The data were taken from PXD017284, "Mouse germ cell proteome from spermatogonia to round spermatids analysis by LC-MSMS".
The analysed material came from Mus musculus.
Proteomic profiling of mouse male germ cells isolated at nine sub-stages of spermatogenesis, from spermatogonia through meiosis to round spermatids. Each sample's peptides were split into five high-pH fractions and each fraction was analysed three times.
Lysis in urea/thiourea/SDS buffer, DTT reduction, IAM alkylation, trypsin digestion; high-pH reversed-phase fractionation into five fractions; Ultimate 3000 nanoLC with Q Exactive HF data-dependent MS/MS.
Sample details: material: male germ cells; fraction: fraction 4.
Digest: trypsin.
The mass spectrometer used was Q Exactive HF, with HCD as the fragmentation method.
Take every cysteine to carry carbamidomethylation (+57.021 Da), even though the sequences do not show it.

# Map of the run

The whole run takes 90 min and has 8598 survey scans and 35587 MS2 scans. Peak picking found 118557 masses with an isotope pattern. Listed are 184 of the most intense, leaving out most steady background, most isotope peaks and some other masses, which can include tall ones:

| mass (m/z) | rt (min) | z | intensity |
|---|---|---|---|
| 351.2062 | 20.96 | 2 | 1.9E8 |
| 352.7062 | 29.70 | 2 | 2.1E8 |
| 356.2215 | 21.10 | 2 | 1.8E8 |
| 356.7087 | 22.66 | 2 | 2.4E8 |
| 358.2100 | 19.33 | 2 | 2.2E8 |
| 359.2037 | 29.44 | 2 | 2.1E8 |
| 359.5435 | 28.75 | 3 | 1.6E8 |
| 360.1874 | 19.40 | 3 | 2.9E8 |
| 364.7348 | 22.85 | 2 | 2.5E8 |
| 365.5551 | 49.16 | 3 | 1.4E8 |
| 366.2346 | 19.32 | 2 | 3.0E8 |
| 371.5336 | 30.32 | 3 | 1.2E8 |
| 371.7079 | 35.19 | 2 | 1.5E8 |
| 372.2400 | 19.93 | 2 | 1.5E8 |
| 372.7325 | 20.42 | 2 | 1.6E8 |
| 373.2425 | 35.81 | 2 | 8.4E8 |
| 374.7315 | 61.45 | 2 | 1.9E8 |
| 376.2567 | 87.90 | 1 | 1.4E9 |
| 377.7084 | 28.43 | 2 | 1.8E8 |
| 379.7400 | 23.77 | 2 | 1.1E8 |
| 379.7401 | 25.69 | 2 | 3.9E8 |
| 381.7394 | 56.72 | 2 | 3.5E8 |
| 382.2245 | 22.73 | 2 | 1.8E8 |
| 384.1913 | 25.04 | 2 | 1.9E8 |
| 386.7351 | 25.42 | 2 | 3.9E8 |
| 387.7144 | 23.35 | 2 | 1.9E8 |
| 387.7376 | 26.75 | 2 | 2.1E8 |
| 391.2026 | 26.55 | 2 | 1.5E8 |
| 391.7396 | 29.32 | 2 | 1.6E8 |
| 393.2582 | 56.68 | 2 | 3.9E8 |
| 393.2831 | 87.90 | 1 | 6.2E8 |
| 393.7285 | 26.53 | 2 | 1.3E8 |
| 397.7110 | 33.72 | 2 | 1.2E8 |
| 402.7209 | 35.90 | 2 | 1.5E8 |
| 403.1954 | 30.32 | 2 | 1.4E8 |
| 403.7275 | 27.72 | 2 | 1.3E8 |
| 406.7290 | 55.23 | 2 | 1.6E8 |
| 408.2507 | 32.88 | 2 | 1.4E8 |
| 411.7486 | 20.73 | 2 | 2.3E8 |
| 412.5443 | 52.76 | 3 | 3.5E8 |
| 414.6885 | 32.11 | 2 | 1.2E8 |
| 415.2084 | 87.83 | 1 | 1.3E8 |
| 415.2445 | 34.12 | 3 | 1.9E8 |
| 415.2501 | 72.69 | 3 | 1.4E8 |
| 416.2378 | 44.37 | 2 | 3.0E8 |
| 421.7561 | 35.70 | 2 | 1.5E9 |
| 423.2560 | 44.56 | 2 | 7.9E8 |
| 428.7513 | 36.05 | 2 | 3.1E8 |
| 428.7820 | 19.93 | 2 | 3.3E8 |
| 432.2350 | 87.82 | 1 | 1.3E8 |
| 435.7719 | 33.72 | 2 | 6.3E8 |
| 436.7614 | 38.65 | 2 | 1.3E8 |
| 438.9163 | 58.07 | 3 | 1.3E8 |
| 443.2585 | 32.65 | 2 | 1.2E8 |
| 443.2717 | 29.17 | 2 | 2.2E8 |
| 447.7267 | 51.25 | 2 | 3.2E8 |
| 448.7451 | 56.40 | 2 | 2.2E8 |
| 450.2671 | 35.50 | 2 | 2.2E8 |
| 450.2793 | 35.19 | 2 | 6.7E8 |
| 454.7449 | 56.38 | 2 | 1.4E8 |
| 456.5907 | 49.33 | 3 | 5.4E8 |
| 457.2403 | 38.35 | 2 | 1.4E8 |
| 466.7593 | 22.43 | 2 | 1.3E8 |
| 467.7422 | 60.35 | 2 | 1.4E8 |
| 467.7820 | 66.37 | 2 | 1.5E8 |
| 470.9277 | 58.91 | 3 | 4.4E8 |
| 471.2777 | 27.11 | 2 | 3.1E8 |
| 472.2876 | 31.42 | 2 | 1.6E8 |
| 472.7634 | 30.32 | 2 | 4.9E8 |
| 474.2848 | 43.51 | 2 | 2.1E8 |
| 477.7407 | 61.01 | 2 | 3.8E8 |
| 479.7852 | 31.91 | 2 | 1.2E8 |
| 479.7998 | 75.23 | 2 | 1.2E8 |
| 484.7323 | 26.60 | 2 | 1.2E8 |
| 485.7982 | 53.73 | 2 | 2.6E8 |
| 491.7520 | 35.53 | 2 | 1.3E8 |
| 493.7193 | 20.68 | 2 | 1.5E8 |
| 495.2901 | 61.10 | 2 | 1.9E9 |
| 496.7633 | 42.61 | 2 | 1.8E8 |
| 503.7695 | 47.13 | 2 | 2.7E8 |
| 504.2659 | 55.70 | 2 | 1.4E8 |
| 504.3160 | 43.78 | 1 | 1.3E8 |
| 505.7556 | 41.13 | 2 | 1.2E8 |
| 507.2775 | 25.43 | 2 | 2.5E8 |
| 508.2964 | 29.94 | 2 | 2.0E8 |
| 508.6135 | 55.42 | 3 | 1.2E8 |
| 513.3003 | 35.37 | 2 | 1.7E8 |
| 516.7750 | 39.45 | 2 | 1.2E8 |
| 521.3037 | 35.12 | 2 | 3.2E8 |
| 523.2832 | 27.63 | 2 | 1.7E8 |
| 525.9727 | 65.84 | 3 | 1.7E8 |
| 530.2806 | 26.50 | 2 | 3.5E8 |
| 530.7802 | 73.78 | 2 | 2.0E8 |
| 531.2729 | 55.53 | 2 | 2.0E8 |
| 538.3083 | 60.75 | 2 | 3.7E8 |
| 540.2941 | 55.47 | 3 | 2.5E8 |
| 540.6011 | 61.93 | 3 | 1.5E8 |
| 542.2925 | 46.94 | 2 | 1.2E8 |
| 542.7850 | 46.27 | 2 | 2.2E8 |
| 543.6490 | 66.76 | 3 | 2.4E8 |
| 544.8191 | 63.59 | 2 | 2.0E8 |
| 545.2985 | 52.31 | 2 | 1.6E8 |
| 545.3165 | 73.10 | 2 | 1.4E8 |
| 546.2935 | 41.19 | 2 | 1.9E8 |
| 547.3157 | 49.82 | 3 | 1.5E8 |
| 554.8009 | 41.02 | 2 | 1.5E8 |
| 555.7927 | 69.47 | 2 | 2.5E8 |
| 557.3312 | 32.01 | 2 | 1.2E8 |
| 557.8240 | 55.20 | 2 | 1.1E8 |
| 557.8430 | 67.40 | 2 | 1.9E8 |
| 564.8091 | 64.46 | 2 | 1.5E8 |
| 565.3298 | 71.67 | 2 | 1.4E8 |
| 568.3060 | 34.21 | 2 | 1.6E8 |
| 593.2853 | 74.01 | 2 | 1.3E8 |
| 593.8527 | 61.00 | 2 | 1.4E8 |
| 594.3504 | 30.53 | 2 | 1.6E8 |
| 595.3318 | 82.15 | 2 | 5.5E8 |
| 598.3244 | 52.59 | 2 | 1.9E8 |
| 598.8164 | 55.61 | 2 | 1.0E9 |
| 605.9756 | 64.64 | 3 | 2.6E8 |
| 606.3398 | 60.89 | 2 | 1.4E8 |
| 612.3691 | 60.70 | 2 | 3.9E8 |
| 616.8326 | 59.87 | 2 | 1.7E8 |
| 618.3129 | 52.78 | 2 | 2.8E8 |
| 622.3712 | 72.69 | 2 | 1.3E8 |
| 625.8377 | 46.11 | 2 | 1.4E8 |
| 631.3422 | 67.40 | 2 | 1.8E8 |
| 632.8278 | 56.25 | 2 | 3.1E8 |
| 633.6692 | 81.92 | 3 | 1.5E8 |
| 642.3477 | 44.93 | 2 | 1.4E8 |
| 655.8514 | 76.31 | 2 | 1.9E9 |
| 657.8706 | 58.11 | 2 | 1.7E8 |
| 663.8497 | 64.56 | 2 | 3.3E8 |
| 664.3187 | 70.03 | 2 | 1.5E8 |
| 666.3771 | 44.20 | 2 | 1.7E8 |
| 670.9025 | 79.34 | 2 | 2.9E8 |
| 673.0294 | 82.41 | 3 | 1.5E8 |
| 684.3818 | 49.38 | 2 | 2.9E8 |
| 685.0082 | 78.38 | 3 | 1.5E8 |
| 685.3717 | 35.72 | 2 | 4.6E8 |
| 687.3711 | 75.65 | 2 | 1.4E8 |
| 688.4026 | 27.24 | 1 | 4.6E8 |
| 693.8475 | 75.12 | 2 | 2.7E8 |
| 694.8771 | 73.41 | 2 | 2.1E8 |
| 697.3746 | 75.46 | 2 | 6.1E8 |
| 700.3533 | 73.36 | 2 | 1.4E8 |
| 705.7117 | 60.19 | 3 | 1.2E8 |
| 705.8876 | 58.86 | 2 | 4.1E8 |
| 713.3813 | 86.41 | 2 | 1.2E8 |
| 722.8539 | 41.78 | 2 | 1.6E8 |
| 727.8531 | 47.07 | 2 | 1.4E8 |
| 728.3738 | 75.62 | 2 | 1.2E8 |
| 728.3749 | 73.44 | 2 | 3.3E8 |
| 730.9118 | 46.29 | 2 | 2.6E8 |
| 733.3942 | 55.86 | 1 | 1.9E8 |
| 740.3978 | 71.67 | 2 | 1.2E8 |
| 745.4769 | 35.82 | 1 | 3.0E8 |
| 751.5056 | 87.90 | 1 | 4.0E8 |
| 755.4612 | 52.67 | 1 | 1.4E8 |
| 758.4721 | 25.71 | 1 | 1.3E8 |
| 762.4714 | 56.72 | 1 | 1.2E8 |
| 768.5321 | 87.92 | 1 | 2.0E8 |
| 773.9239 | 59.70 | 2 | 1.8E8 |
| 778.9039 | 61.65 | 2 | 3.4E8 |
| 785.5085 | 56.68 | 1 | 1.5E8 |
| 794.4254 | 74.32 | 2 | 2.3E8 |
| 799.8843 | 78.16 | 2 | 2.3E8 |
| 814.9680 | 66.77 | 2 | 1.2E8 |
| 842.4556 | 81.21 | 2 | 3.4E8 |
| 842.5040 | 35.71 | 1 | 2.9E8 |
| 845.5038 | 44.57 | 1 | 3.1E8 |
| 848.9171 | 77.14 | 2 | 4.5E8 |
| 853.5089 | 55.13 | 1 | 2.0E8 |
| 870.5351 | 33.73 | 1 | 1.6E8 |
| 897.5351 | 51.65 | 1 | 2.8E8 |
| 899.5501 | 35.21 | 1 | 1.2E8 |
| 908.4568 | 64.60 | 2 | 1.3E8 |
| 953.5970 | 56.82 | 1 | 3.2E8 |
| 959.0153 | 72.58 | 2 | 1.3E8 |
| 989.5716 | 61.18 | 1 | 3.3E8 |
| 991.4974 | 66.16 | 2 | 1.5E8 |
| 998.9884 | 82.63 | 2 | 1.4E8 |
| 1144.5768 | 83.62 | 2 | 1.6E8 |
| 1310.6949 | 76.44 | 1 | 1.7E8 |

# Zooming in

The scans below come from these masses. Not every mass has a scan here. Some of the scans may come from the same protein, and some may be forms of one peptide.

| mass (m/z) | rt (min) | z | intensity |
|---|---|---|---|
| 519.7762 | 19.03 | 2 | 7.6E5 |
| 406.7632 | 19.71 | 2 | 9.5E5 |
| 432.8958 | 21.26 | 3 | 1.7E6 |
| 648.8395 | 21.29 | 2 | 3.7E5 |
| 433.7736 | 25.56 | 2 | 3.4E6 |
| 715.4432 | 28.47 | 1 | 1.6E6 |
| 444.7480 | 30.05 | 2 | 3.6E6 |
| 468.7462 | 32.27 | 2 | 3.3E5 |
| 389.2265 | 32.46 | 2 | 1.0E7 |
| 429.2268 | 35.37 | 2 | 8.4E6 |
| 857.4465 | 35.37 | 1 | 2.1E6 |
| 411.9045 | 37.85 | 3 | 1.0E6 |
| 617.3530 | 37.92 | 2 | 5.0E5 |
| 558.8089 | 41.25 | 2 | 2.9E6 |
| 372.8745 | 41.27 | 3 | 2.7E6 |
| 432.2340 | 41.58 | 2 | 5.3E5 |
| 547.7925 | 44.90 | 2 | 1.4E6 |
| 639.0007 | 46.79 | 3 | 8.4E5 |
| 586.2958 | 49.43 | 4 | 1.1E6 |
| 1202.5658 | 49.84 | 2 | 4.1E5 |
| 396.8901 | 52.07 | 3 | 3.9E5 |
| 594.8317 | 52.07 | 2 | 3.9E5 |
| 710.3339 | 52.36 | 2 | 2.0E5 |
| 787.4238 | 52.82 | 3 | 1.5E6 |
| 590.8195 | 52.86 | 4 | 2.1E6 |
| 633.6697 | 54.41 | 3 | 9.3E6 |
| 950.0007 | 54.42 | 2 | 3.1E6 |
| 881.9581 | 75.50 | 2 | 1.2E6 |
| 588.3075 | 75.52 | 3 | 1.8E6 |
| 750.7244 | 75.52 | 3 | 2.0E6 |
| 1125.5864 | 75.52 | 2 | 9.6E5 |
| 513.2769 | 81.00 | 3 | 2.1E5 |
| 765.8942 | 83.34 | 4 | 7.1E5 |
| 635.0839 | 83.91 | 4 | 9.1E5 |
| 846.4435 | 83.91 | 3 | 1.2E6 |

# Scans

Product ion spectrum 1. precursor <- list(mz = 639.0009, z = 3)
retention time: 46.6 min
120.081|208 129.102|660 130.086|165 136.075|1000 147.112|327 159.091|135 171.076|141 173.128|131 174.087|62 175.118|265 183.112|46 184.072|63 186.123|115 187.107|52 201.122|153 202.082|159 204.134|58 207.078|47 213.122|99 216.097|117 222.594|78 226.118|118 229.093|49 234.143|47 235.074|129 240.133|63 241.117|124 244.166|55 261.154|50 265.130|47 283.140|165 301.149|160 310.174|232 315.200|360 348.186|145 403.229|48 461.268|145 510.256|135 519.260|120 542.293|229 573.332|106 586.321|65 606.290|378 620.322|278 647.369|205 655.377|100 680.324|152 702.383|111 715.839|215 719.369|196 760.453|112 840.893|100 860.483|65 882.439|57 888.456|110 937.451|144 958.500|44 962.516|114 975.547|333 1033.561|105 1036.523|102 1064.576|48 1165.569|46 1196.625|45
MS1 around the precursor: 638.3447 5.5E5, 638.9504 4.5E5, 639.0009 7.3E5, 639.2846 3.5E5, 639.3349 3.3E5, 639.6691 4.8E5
Best hit: VKPQPPLSDAYLSGM[Oxidation]PAK 0.90
Protein: Large proline-rich protein BAG6 (Bag6, Q9Z1R2)
Interpreted peaks: 136.075 immonium Y, 129.102 y1-H2O, 606.290 y6, 315.200 y3, 147.112 y1, 542.293 y6-CH4SO, 719.369 y7, 130.086 y1-NH3, 201.122 y2-NH3, 510.256 PPLSD internal, 519.260 y5, 962.516 b9, 760.453 b7, 1033.561 b10, 655.377 y7-CH4SO, 882.439 y8, 1196.625 b11

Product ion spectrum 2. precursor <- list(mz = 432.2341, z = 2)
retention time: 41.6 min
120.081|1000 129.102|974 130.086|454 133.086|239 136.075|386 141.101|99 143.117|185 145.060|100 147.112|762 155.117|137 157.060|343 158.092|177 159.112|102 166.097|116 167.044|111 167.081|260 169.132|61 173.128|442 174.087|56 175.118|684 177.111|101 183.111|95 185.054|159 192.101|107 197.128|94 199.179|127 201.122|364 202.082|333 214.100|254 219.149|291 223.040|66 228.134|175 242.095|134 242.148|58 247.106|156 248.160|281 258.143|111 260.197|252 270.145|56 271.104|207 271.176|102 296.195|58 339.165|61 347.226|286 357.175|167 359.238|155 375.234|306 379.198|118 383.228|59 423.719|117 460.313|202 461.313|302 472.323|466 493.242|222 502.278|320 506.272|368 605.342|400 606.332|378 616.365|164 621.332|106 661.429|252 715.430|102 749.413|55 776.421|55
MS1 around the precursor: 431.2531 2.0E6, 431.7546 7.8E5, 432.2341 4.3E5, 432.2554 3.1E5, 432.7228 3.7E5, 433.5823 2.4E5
Best hit: SGLLNMTK 0.99
Protein: ArhGAP9 (Arhgap9, Q1HDU4)
Interpreted peaks: 129.102 y1-H2O, 147.112 y1, 130.086 y1-NH3, 606.332 y5, 248.160 y2, 493.242 y4, 379.198 y3, 423.719 prec-NH3^2, 258.143 b3, 145.060 b2, 776.421 y7

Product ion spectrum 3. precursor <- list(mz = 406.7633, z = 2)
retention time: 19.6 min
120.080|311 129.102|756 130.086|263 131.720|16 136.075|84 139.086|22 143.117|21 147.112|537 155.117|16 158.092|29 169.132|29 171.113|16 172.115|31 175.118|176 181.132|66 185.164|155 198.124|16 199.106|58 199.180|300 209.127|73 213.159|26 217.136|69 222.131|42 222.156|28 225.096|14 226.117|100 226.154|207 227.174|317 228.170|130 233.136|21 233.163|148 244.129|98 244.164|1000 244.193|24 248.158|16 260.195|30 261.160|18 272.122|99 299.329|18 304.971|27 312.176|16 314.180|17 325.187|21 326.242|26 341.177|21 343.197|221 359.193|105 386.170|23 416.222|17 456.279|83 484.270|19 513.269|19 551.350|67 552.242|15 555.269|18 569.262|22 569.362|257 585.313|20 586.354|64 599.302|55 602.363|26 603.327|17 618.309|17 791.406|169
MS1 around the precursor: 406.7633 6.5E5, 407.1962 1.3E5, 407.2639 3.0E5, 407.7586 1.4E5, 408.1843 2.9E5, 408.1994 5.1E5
Best hit: LLVKDPK 0.95
Protein: Death-associated protein kinase 3 (Dapk3, O54784) (or a close relative)
Interpreted peaks: 244.164 y2, 129.102 y1-H2O, 147.112 y1, 227.174 b2, 199.180 a2, 130.086 y1-NH3, 569.362 b5, 343.197 VKD internal, 226.154 y2-H2O, 185.164 LV-CO internal, 228.170 VK internal, 359.193 y3, 244.129 KD internal, 456.279 LVKD internal, 551.350 b5-H2O, 586.354 y5, 213.159 LV internal, 326.242 b3, 341.177 y3-H2O

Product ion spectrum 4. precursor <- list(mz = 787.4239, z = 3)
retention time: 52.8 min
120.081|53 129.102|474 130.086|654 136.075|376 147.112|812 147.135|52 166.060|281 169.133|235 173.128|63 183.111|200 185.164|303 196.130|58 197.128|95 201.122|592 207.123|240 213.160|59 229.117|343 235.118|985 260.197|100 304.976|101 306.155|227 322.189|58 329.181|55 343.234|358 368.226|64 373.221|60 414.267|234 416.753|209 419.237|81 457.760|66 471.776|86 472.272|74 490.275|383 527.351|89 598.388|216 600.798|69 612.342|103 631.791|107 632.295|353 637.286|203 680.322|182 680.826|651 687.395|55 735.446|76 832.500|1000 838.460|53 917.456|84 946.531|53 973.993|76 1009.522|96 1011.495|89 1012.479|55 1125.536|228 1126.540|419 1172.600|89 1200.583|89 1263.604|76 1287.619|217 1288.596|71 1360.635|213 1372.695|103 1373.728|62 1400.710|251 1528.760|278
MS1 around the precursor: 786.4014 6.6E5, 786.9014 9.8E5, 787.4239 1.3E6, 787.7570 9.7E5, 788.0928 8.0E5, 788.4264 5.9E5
Best hit: EVINRPFTNESLQPHALAPVK 0.99
Protein: Kinesin-like protein KIF22 (Kif22, Q3V300)
Interpreted peaks: 832.500 y8, 235.118 PH internal, 147.112 y1, 130.086 y1-NH3, 201.122 a2, 129.102 y1-H2O, 490.275 PHALA internal, 343.234 y3, 229.117 b2, 185.164 VI-CO internal, 1528.760 b13, 1400.710 b12, 207.123 PH-CO internal, 169.133 PV-CO internal, 414.267 y4, 306.155 PHA internal, 1287.619 b11, 598.388 y6, 416.753 y8^2, 612.342 b5, 1009.522 b18^2, 197.128 PV internal, 1200.583 b10, 527.351 y5, 1172.600 a10, 917.456 b16^2, 419.237 PHAL internal, 973.993 b17^2, 735.446 y7, 472.272 y9-NH3^2, 600.798 b10^2, 368.226 y7^2, 213.160 VI internal, 329.181 SLQ internal, 120.081 immonium F, 838.460 b7-H2O

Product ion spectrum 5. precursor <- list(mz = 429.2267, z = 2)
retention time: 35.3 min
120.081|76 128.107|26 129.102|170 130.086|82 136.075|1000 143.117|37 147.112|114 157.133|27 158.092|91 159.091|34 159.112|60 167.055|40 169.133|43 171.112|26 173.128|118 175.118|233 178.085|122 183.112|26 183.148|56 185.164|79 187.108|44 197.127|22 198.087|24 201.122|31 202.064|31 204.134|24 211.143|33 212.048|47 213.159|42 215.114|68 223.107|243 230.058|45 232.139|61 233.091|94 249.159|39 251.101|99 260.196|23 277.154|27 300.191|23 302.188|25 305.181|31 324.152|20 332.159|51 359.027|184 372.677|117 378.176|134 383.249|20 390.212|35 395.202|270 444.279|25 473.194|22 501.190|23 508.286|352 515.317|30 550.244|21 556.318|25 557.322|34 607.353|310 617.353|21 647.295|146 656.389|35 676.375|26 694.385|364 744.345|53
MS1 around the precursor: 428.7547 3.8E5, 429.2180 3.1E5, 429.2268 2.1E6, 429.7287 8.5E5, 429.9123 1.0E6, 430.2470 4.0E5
Best hit: YSVIYGR 0.99
Protein: NGFI-A-binding protein 2 (Nab2, Q61127)
Interpreted peaks: 136.075 immonium Y, 694.385 y6, 508.286 y4, 607.353 y5, 395.202 y3, 223.107 a2, 175.118 y1, 378.176 y3-NH3, 251.101 b2, 233.091 b2-H2O, 158.092 y1-NH3, 185.164 VI-CO internal, 215.114 y2-NH3, 232.139 y2, 159.112 SV-CO internal, 332.159 b3-H2O, 187.108 SV internal, 213.159 VI internal, 249.159 IY-CO internal, 277.154 IY internal, 676.375 y6-H2O, 300.191 SVI internal

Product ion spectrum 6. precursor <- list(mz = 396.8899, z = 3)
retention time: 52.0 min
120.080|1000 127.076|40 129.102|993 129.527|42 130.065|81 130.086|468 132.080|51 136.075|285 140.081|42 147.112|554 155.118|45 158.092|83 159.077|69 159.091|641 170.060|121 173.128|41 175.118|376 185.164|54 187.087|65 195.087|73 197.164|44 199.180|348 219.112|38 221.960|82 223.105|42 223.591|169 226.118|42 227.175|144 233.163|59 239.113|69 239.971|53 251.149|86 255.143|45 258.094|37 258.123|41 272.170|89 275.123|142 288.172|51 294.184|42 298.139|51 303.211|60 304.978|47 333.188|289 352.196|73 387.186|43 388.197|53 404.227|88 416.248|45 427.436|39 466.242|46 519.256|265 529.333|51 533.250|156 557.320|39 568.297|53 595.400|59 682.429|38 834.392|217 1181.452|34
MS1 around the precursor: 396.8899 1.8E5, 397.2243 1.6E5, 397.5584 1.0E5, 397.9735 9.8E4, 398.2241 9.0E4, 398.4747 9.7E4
Best hit: LLKDSLDAWK 0.99
Protein: DnaJ heat shock protein family (Hsp40) member C13 (Dnajc13, D4AFX7)
Interpreted peaks: 129.102 y1-H2O, 159.091 immonium W, 147.112 y1, 130.086 y1-NH3, 199.180 a2, 333.188 y2, 519.256 y4, 834.392 y7, 227.175 b2, 404.227 y3, 529.333 a5, 387.186 SLDA internal, 557.320 b5

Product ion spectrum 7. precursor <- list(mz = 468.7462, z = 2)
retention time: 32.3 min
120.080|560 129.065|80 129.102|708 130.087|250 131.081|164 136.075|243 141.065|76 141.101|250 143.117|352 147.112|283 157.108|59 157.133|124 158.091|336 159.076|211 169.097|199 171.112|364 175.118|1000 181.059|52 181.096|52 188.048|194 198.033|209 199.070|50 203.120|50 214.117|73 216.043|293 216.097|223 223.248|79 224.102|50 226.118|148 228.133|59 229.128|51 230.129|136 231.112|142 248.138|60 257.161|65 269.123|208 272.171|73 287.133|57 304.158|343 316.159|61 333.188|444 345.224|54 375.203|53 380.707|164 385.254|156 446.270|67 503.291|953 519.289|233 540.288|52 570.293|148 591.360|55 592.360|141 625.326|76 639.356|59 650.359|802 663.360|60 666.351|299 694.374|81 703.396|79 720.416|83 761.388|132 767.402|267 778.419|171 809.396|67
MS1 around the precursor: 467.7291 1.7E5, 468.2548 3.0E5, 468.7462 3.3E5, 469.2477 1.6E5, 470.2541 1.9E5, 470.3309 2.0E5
Best hit: ASQFGISAR 0.99
Protein: Zinc finger FYVE domain-containing protein (Zfyve9, A2A8R0)
Interpreted peaks: 175.118 y1, 503.291 y5, 650.359 y6, 120.080 immonium F, 333.188 y3, 171.112 GI internal, 143.117 GI-CO internal, 158.091 y1-NH3, 216.097 SQ internal, 159.076 b2, 269.123 b3-H2O, 778.419 y7, 380.707 y7-H2O^2, 131.081 a2, 761.388 y7-NH3, 141.065 b2-H2O, 446.270 y4, 316.159 y3-NH3, 157.108 y1-H2O, 287.133 b3, 229.128 y2-NH3

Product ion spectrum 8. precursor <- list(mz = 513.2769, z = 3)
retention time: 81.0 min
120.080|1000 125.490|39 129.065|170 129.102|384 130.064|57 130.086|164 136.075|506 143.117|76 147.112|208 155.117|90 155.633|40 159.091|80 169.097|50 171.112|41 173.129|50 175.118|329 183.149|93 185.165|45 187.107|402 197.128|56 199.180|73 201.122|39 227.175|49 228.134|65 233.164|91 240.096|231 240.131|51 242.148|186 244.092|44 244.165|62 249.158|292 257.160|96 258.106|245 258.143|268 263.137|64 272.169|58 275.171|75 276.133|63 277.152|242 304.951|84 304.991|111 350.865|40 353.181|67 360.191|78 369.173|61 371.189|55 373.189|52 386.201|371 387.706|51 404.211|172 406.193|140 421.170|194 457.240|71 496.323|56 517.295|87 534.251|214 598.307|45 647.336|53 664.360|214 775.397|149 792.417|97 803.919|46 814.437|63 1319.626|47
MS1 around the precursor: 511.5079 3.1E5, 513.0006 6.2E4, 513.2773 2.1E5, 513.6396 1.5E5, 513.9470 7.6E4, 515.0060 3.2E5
Best hit: LYEQLVQFIEQK 0.99
Protein: Acyl-Coenzyme A dehydrogenase family, member 12 (Acad12, D3Z7X0)
Interpreted peaks: 120.080 immonium F, 136.075 immonium Y, 129.102 y1-H2O, 386.201 y3-H2O, 249.158 a2, 258.143 y2-NH3, 258.106 EQ internal, 277.152 b2, 240.096 EQ-H2O internal, 534.251 b4, 664.360 y5, 147.112 y1, 421.170 YEQ internal, 242.148 QL internal, 404.211 y3, 130.086 y1-NH3, 775.397 y6-NH3, 406.193 b3, 792.417 y6, 257.160 y2-H2O, 517.295 y4, 275.171 y2, 353.181 EQL-H2O internal, 228.134 VQ internal, 276.133 QF internal, 371.189 EQL internal, 647.336 b5, 387.706 y6-H2O^2

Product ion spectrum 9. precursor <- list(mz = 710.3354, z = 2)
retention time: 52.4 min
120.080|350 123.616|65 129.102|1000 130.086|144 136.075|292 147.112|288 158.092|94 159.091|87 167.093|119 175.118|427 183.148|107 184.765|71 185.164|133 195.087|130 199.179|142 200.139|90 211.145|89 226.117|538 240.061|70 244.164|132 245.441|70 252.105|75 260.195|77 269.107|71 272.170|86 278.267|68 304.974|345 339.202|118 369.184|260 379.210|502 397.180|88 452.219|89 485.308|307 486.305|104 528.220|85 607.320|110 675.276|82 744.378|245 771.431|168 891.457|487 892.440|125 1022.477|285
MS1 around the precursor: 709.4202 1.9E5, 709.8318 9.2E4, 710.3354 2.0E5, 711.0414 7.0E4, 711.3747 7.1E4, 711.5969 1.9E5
Best hit: TTGHMFHIDFGR via the M+1 peak 0.99
Protein: Phosphatidylinositol-4-phosphate 3-kinase catalytic subunit type 2 beta (Pik3c2b, E9QAN8)
Interpreted peaks: 379.210 y3, 891.457 y7, 175.118 y1, 120.080 immonium F, 1022.477 y8, 744.378 y6, 607.320 y5, 158.092 y1-NH3, 397.180 b4, 528.220 b5

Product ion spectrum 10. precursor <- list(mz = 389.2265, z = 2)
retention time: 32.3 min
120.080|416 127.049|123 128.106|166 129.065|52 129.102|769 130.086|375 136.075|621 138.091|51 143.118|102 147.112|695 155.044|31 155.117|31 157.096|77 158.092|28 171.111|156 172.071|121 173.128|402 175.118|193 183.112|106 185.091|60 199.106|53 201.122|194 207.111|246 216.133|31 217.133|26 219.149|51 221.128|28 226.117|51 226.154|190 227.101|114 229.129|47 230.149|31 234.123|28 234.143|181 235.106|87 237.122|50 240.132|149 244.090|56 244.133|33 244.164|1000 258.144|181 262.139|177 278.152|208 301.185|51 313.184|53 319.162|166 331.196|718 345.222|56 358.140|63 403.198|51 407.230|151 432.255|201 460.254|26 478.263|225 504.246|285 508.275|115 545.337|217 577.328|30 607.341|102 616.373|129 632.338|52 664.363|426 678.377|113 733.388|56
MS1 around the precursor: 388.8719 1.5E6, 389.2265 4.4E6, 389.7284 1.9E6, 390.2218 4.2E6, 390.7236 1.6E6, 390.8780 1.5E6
Best hit: unidentified

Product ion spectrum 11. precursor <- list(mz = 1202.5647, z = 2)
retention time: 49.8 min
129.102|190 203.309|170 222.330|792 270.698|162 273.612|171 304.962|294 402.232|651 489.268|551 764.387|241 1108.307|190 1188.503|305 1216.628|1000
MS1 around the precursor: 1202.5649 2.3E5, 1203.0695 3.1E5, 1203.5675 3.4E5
Best hit: KENCPACSQLPQNIQFSPSAK 0.60
Protein: NEDD8-activating enzyme E1 catalytic subunit (Uba3, Q8C878), if the peptide is right
Interpreted peaks: 1216.628 y11, 402.232 y4, 489.268 y5, 1188.503 b10, 764.387 y7, 129.102 y1-H2O

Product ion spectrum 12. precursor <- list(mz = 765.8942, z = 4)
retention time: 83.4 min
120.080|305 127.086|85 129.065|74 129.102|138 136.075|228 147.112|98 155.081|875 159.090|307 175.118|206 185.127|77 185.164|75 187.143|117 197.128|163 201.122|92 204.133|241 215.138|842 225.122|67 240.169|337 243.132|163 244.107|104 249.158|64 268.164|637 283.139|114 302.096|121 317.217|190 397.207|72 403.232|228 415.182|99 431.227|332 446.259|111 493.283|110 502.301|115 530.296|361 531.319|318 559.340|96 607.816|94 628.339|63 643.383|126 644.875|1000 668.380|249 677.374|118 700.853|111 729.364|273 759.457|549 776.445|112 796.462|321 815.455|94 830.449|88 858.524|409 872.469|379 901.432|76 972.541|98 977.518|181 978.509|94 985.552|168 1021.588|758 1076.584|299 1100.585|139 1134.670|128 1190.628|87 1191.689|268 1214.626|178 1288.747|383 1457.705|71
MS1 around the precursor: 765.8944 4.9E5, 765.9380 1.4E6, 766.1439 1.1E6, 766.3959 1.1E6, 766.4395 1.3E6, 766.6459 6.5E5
Best hit: ATQPPHVVFVLADDLGWNDLGFHGSVIR 0.90
Protein: Arylsulfatase B (Arsb, P50429)
Interpreted peaks: 155.081 b2-H2O, 872.469 y8, 531.319 y5, 159.090 immonium W, 120.080 immonium F, 1076.584 b10, 729.364 y13^2, 668.380 y6, 175.118 y1, 977.518 b9, 1214.626 y11, 985.552 y9, 1100.585 y10, 302.096 ADD internal, 677.374 PPHVVF internal, 283.139 b3-H2O, 700.853 y12^2, 493.283 y9^2, 415.182 LADD internal, 815.455 y7, 607.816 y11^2, 830.449 b8, 1457.705 y13

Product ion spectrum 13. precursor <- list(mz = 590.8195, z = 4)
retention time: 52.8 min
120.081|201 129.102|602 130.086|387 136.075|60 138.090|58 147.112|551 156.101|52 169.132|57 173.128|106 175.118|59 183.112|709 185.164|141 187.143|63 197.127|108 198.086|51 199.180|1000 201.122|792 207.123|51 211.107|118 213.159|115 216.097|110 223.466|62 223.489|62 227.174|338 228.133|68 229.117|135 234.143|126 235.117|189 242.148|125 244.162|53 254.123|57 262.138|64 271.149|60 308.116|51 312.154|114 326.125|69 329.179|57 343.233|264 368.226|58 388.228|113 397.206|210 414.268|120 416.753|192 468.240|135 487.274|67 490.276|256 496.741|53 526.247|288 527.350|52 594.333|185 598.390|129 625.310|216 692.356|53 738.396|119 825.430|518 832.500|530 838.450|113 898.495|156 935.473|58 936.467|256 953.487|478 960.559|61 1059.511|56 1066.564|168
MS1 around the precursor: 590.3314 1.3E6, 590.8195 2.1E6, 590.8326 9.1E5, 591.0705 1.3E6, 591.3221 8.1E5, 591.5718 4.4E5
Same neutral mass as scan 4, at another charge and at about the same time. Recurring here: that scan's y1, y3, y4, y5, y6, y7^2, y8 and y8^2.
Best hit: EVINRPFTNESLQPHALAPVK 0.90
Protein: Kinesin-like protein KIF22 (Kif22, Q3V300)
Interpreted peaks: 201.122 a2, 129.102 y1-H2O, 147.112 y1, 832.500 y8, 130.086 y1-NH3, 343.233 y3, 490.276 PHALA internal, 120.081 immonium F, 416.753 y8^2, 594.333 b5-H2O, 229.117 b2, 598.390 y6, 414.268 y4, 211.107 b2-H2O, 838.450 b7-H2O, 960.559 y9, 368.226 y7^2, 329.179 SLQ internal, 527.350 y5

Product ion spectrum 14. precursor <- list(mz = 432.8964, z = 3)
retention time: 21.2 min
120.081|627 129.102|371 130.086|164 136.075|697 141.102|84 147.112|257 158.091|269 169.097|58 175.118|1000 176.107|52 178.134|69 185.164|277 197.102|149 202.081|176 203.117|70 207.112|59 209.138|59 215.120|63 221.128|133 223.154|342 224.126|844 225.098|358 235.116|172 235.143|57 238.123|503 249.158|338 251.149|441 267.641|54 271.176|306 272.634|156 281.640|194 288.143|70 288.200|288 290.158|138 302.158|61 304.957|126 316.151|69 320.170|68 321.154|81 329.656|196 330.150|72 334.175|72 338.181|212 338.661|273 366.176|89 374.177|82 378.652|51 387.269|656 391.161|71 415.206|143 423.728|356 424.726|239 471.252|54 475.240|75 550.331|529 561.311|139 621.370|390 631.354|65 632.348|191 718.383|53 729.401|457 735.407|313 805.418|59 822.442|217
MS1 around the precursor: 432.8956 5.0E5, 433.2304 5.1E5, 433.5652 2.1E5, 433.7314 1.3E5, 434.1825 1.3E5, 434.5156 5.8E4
Best hit: HLSHSNAYVIR 0.99
Protein: AP-4 complex subunit mu-1 (Ap4m1, Q9JKC7)
Interpreted peaks: 175.118 y1, 136.075 immonium Y, 387.269 y3, 550.331 y4, 238.123 b4^2, 251.149 b2, 621.370 y5, 225.098 SH internal, 223.154 a2, 735.407 y6, 271.176 y2-NH3, 288.200 y2, 338.661 b6^2, 158.091 y1-NH3, 822.442 y7, 338.181 b3, 329.656 b6-H2O^2, 281.640 b5^2, 202.081 SN internal, 272.634 b5-H2O^2, 197.102 SH-CO internal, 374.177 b7^2, 475.240 b4, 334.175 AYV internal, 330.150 b6-NH3^2, 320.170 b3-H2O, 805.418 y7-NH3, 471.252 y8-H2O^2, 718.383 y6-NH3

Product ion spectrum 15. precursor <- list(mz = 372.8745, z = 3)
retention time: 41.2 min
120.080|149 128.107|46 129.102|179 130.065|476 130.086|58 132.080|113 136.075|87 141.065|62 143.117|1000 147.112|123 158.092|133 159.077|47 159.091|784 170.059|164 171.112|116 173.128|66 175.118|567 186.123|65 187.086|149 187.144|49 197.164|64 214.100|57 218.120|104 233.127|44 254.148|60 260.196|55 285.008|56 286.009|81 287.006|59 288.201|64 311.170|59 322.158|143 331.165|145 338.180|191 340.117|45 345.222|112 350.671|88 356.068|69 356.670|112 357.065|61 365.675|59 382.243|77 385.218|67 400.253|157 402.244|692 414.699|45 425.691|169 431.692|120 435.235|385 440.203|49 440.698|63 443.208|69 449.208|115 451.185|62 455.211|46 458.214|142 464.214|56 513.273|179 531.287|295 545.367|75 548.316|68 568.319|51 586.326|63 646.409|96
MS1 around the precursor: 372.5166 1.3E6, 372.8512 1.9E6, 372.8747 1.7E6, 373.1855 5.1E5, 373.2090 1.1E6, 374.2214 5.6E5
Best hit: KGTLWEGGIR 0.99
Protein: Arylsulfatase B (Arsb, P50429)
Interpreted peaks: 159.091 immonium W, 402.244 y4, 175.118 y1, 531.287 y5, 513.273 y5-H2O, 400.253 b4, 158.092 y1-NH3, 345.222 y3, 350.671 y6-NH3^2, 382.243 b4-H2O, 385.218 y4-NH3, 186.123 b2, 288.201 y2, 586.326 b5, 311.170 y8^3, 568.319 b5-H2O

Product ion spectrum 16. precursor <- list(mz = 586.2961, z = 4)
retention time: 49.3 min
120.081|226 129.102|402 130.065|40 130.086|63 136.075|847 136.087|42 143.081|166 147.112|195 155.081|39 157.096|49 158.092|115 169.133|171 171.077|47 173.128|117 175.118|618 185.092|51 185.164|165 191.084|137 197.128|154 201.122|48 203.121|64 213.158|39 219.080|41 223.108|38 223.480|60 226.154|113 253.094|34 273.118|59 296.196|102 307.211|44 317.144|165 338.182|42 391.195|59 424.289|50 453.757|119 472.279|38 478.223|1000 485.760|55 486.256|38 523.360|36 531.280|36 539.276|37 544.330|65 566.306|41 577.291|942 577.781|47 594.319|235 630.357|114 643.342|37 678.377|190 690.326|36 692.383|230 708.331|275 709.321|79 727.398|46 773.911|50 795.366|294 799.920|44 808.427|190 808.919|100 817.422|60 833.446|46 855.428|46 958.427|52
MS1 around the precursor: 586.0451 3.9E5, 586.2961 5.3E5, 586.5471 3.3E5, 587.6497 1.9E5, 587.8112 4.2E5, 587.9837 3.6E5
Best hit: KPVVVFHAHDGPVYSMVSTDR via the M+1 peak 0.99
Protein: THO complex subunit 6 homolog (Thoc6, Q5U4D9)
Interpreted peaks: 478.223 y4, 577.291 y5, 136.075 immonium Y, 175.118 y1, 795.366 y7, 708.331 y6, 594.319 b11^2, 692.383 b13^2, 120.081 immonium F, 808.427 b15-H2O^2, 169.133 PV-CO internal, 197.128 PV internal, 191.084 SM-CO internal, 158.092 y1-NH3, 226.154 b2, 296.196 PVV internal, 808.919 b15-NH3^2, 817.422 b15^2, 391.195 y3, 273.118 y2-NH3, 958.427 y8, 424.289 b4, 773.911 b14^2, 577.781 y10^2, 307.211 b3-H2O, 219.080 SM internal, 155.081 GP internal, 523.360 b5, 690.326 y6-H2O, 253.094 HD internal

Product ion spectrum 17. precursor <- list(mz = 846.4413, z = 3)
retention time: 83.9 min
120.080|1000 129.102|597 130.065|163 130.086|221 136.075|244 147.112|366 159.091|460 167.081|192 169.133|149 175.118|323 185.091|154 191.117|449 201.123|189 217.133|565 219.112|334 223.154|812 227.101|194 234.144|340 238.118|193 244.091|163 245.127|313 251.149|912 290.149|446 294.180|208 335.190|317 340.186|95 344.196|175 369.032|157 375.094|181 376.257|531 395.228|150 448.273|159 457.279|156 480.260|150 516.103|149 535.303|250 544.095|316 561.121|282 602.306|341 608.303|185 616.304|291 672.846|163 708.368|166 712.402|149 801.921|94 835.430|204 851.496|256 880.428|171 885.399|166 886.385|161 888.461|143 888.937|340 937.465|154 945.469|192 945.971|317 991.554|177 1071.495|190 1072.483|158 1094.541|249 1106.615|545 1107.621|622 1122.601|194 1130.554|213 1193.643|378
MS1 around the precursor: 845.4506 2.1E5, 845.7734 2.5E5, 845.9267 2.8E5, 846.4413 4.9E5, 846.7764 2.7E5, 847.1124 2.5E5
Best hit: HLDLENITTGHLAMETLLSLTSK 0.99
Protein: Wings apart-like protein homolog (Wapl, Q65Z40)
Interpreted peaks: 251.149 b2, 223.154 a2, 129.102 y1-H2O, 1193.643 y11, 147.112 y1, 234.144 y2, 888.937 b16^2, 945.971 b17^2 13C, 335.190 y3, 616.304 b11^2, 535.303 y5, 1094.541 b10, 130.086 y1-NH3, 835.430 b7, 1122.601 y10, 945.469 b17^2, 608.303 b5, 991.554 y9, 880.428 b16-NH3^2, 708.368 b13^2, 672.846 b12^2, 448.273 y4

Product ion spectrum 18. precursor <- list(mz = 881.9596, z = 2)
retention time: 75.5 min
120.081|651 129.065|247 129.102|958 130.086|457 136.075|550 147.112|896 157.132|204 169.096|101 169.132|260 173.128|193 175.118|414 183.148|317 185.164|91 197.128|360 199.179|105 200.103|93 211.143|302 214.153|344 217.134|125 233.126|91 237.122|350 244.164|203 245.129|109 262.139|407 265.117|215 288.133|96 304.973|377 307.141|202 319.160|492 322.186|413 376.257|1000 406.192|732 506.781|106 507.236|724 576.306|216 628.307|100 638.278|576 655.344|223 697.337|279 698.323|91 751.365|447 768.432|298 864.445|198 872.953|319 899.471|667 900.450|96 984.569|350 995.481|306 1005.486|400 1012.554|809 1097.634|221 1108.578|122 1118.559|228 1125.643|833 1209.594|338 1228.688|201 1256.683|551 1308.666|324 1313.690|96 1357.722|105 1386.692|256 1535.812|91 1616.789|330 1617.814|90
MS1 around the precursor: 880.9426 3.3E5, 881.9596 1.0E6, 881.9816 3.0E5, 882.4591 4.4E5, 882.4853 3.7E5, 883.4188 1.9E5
Best hit: RLQQELMILMTSGDK 0.99
Protein: Ubiquitin-conjugating enzyme E2 C (Ube2c, Q9D1C1)
Interpreted peaks: 129.102 y1-H2O, 147.112 y1, 1125.643 b9, 1012.554 b8, 406.192 y4, 507.236 y5, 899.471 b7, 638.278 y6, 1256.683 b10, 319.160 y3, 130.086 y1-NH3, 751.365 y7, 262.139 y2, 1616.789 b14, 872.953 prec-H2O^2, 995.481 y9, 768.432 b6, 655.344 b5, 1228.688 a10, 864.445 y8, 217.134 LM-CO internal, 1108.578 y10, 245.129 LM internal, 506.781 b8^2, 1357.722 b11

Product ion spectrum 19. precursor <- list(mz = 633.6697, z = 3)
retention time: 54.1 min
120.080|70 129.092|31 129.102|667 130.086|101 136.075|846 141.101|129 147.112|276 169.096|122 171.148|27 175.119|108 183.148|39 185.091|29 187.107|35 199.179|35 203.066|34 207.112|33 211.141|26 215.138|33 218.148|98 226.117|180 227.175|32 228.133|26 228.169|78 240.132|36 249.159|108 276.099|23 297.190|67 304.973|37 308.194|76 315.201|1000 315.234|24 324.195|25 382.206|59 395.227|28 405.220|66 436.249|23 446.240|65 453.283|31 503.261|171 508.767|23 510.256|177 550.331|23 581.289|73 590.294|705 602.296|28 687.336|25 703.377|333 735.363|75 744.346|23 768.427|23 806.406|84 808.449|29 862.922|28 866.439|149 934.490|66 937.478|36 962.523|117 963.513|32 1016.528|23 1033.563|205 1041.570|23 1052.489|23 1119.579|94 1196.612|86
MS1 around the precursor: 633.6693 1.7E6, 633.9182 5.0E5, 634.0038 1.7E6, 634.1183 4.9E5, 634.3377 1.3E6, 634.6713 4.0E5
Compared with scan 1, the neutral mass is about 15.99 Da lighter. Shared peaks include that scan's b9, b10, y1 and y3. Moved by the same mass: scan 1's y5 to 503.261, y6 to 590.294, y7 to 703.377, y8 to 866.439.
Best hit: VKPQPPLSDAYLSGMPAK 0.99
Protein: Large proline-rich protein BAG6 (Bag6, Q9Z1R2)
Interpreted peaks: 315.201 y3, 136.075 immonium Y, 590.294 y6, 129.102 y1-H2O, 703.377 y7, 147.112 y1, 1033.563 b10, 226.117 PQ internal, 510.256 PPLSD internal, 503.261 y5, 866.439 y8, 141.101 PA-CO internal, 169.096 PA internal, 962.523 b9, 130.086 y1-NH3, 218.148 y2, 228.169 b2, 308.194 b3-NH3, 581.289 PPLSDA internal, 297.190 y3-H2O, 446.240 y4, 937.478 y9, 203.066 SD internal, 453.283 b4, 395.227 PPLS internal, 211.141 b2-NH3, 324.195 b6^2, 436.249 b4-NH3, 550.331 b5, 1016.528 b10-NH3, 276.099 SGM internal, 508.767 b10-NH3^2

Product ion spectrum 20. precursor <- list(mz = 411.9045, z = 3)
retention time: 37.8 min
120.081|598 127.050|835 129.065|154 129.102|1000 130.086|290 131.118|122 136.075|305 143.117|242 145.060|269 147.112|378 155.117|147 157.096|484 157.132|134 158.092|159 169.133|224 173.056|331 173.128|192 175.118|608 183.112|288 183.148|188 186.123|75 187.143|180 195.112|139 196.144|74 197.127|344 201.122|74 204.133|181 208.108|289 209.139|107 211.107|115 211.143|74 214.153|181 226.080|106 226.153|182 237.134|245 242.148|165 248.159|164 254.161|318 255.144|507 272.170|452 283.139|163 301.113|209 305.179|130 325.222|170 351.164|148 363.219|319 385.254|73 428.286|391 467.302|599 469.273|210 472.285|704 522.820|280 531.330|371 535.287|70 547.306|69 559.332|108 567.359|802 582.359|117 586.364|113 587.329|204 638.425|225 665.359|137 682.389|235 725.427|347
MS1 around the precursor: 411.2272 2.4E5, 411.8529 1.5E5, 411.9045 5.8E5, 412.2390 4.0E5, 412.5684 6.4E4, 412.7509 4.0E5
Best hit: GDQLPRPVVPR 0.99
Protein: Zinc finger protein 48 (Znf48, Q3US17)
Interpreted peaks: 567.359 y5, 175.118 y1, 467.302 y8^2, 255.144 y2-NH3, 272.170 y2, 531.330 y9^2, 173.056 b2, 254.161 y2-H2O, 522.820 y9-NH3^2, 145.060 a2, 301.113 b3, 158.092 y1-NH3, 186.123 y3^2

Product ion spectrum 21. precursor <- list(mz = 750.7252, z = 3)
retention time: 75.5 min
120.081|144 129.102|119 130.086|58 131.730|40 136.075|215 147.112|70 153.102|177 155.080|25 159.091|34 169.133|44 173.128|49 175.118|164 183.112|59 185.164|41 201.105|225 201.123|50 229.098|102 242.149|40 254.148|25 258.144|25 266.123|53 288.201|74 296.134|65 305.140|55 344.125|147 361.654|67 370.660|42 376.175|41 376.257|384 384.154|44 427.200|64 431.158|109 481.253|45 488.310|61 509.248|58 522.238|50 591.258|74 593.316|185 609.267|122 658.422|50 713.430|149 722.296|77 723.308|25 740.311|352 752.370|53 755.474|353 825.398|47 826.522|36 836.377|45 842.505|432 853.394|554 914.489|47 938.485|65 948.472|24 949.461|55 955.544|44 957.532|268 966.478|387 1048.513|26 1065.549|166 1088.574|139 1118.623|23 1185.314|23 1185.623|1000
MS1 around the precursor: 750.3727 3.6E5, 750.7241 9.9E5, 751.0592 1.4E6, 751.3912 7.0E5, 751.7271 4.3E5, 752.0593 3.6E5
Best hit: HQQQSMLLVPMDSPGITVIR 0.99
Protein: Acyl-Coenzyme A dehydrogenase family, member 12 (Acad12, D3Z7X0)
Interpreted peaks: 1185.623 y11, 853.394 b7, 842.505 y8, 966.478 b8, 755.474 y7, 740.311 b6, 957.532 y9, 201.105 PM-CO internal, 593.316 y11^2, 1065.549 b9, 175.118 y1, 344.125 PMD internal, 1088.574 y10, 609.267 b5, 431.158 PMDS internal, 229.098 PM internal, 722.296 b6-H2O, 288.201 y2, 591.258 b5-H2O, 361.654 b6-H2O^2, 296.134 b5-H2O^2, 938.485 a8, 427.200 b7^2, 183.112 TV-H2O internal, 949.461 b8-NH3, 305.140 b5^2, 266.123 b2, 658.422 y6, 522.238 b4, 201.123 TV internal, 173.128 TV-CO internal, 825.398 a7, 370.660 b6^2, 376.175 b3-H2O, 1048.513 b9-NH3, 155.080 PG internal, 948.472 b8-H2O

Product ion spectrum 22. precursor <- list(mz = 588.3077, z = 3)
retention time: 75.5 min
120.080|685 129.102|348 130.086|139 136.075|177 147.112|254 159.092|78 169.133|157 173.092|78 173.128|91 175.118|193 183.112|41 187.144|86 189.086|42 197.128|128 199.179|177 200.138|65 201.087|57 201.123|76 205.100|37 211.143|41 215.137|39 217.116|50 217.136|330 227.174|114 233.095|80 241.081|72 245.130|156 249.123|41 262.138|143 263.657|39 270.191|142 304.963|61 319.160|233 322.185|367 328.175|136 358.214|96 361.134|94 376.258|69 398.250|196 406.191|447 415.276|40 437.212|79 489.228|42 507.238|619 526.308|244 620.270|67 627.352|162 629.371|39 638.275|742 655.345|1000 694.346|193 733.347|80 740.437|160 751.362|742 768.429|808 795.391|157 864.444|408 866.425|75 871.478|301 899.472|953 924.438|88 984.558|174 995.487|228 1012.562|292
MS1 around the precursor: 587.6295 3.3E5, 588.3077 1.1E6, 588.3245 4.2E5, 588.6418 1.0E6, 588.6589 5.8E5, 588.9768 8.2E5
Same neutral mass as scan 18, at another charge and at about the same time. The peaks in common include that scan's y2, y3, y4, y5, y6, y7, y8 and y9.
Best hit: RLQQELMILMTSGDK 0.99
Protein: Ubiquitin-conjugating enzyme E2 C (Ube2c, Q9D1C1)
Interpreted peaks: 655.345 b5, 899.472 b7, 768.429 b6, 638.275 y6, 751.362 y7, 507.238 y5, 406.191 y4, 864.444 y8, 129.102 y1-H2O, 217.136 LM-CO internal, 871.478 a7, 1012.562 b8, 147.112 y1, 526.308 b4, 319.160 y3, 995.487 y9, 398.250 b3, 199.179 IL-CO internal, 984.558 a8, 627.352 a5, 740.437 a6, 795.391 y14-NH3^2, 245.130 LM internal, 262.138 y2, 270.191 b2, 130.086 y1-NH3, 328.175 b5^2, 227.174 IL internal, 358.214 LMI internal, 361.134 TSGD internal, 233.095 MT internal, 733.347 y7-H2O, 620.270 y6-H2O, 189.086 TS internal, 489.228 y5-H2O, 263.657 b4^2, 205.100 MT-CO internal

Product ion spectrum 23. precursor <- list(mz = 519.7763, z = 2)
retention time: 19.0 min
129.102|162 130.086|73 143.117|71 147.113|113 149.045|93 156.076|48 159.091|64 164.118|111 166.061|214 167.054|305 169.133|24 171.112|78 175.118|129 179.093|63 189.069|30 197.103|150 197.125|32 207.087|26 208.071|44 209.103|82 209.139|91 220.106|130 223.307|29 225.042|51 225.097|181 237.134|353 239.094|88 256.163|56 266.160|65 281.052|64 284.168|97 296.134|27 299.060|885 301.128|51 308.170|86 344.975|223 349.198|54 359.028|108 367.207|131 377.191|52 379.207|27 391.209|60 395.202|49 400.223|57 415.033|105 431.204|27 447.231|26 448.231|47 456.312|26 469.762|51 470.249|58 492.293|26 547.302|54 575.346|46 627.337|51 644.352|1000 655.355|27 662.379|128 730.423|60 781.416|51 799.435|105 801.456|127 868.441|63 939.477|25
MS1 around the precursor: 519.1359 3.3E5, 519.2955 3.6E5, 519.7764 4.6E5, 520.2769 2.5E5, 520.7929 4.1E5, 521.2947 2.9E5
Best hit: VASHPVLCR 0.99
Protein: Sorting nexin-4 (Snx4, Q91YJ2)
Interpreted peaks: 644.352 y5, 367.207 a4, 175.118 y1, 171.112 b2, 143.117 a2, 868.441 y7, 391.209 y6^2, 547.302 y4, 377.191 b4-H2O, 781.416 y6, 395.202 b4, 448.231 y3, 431.204 y3-NH3, 296.134 ASH internal, 939.477 y8
Probably mixed in: VHAALVYHK (2+, m/z 519.29): 147.113 y1, 237.134 b2, 284.168 y2, 308.170 b3, 379.207 b4, 447.231 y3, 492.293 b5, 730.423 y6, 801.456 y7

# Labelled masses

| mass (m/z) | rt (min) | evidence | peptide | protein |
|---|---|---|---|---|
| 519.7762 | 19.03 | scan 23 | VASHPVLCR | Snx4 |
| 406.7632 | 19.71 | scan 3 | LLVKDPK | Dapk3 (or a close relative) |
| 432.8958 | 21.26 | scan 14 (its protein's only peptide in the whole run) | HLSHSNAYVIR | Ap4m1 (rests on one peptide) |
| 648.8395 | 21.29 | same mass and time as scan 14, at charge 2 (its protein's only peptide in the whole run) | HLSHSNAYVIR | Ap4m1 (rests on one peptide) |
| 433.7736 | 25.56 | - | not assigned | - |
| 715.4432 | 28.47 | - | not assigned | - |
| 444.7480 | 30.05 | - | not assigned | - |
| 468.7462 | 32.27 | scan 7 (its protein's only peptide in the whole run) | ASQFGISAR | Zfyve9 (rests on one peptide) |
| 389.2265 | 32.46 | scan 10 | not assigned | - |
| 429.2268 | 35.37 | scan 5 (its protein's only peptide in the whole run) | YSVIYGR | Nab2 (rests on one peptide) |
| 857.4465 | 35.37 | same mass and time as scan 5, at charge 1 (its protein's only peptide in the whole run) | YSVIYGR | Nab2 (rests on one peptide) |
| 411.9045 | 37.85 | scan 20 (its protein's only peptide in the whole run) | GDQLPRPVVPR | Znf48 (rests on one peptide) |
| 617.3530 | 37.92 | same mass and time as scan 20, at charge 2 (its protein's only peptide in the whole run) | GDQLPRPVVPR | Znf48 (rests on one peptide) |
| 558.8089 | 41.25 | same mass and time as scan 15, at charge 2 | KGTLWEGGIR | Arsb |
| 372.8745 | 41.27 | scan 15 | KGTLWEGGIR | Arsb |
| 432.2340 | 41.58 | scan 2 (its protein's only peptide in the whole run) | SGLLNMTK | Arhgap9 (rests on one peptide) |
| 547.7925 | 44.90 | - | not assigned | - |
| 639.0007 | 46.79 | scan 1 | VKPQPPLSDAYLSGM[Oxidation]PAK | Bag6 |
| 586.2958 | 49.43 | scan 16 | KPVVVFHAHDGPVYSMVSTDR via the M+1 peak | Thoc6 |
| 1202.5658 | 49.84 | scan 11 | KENCPACSQLPQNIQFSPSAK (uncertain) | Uba3, if the peptide is right |
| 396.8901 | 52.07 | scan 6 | LLKDSLDAWK | Dnajc13 |
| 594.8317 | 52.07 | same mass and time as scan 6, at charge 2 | LLKDSLDAWK | Dnajc13 |
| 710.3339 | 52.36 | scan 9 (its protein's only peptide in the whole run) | TTGHMFHIDFGR via the M+1 peak | Pik3c2b (rests on one peptide) |
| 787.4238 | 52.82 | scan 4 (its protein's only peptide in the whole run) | EVINRPFTNESLQPHALAPVK | Kif22 (rests on one peptide) |
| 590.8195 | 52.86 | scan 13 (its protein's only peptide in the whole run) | EVINRPFTNESLQPHALAPVK | Kif22 (rests on one peptide) |
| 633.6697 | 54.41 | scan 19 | VKPQPPLSDAYLSGMPAK | Bag6 |
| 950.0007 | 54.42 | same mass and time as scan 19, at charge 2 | VKPQPPLSDAYLSGMPAK | Bag6 |
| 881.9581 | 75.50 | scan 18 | RLQQELMILMTSGDK | Ube2c |
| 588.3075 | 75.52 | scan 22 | RLQQELMILMTSGDK | Ube2c |
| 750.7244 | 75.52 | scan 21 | HQQQSMLLVPMDSPGITVIR | Acad12 |
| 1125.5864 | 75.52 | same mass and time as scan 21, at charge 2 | HQQQSMLLVPMDSPGITVIR | Acad12 |
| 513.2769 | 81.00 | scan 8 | LYEQLVQFIEQK | Acad12 |
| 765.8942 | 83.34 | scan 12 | ATQPPHVVFVLADDLGWNDLGFHGSVIR | Arsb |
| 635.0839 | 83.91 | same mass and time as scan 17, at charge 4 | HLDLENITTGHLAMETLLSLTSK | Wapl |
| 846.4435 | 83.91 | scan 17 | HLDLENITTGHLAMETLLSLTSK | Wapl |

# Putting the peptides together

- Scans 8 and 21: 2 peptides of Acyl-Coenzyme A dehydrogenase family, member 12 (Acad12, D3Z7X0). These scans cover residues 157-168 and 342-361 of its 555 residues.
- Scans 12 and 15: 2 peptides of Arylsulfatase B (Arsb, P50429). These scans cover residues 42-69 and 319-328 of its 534 residues.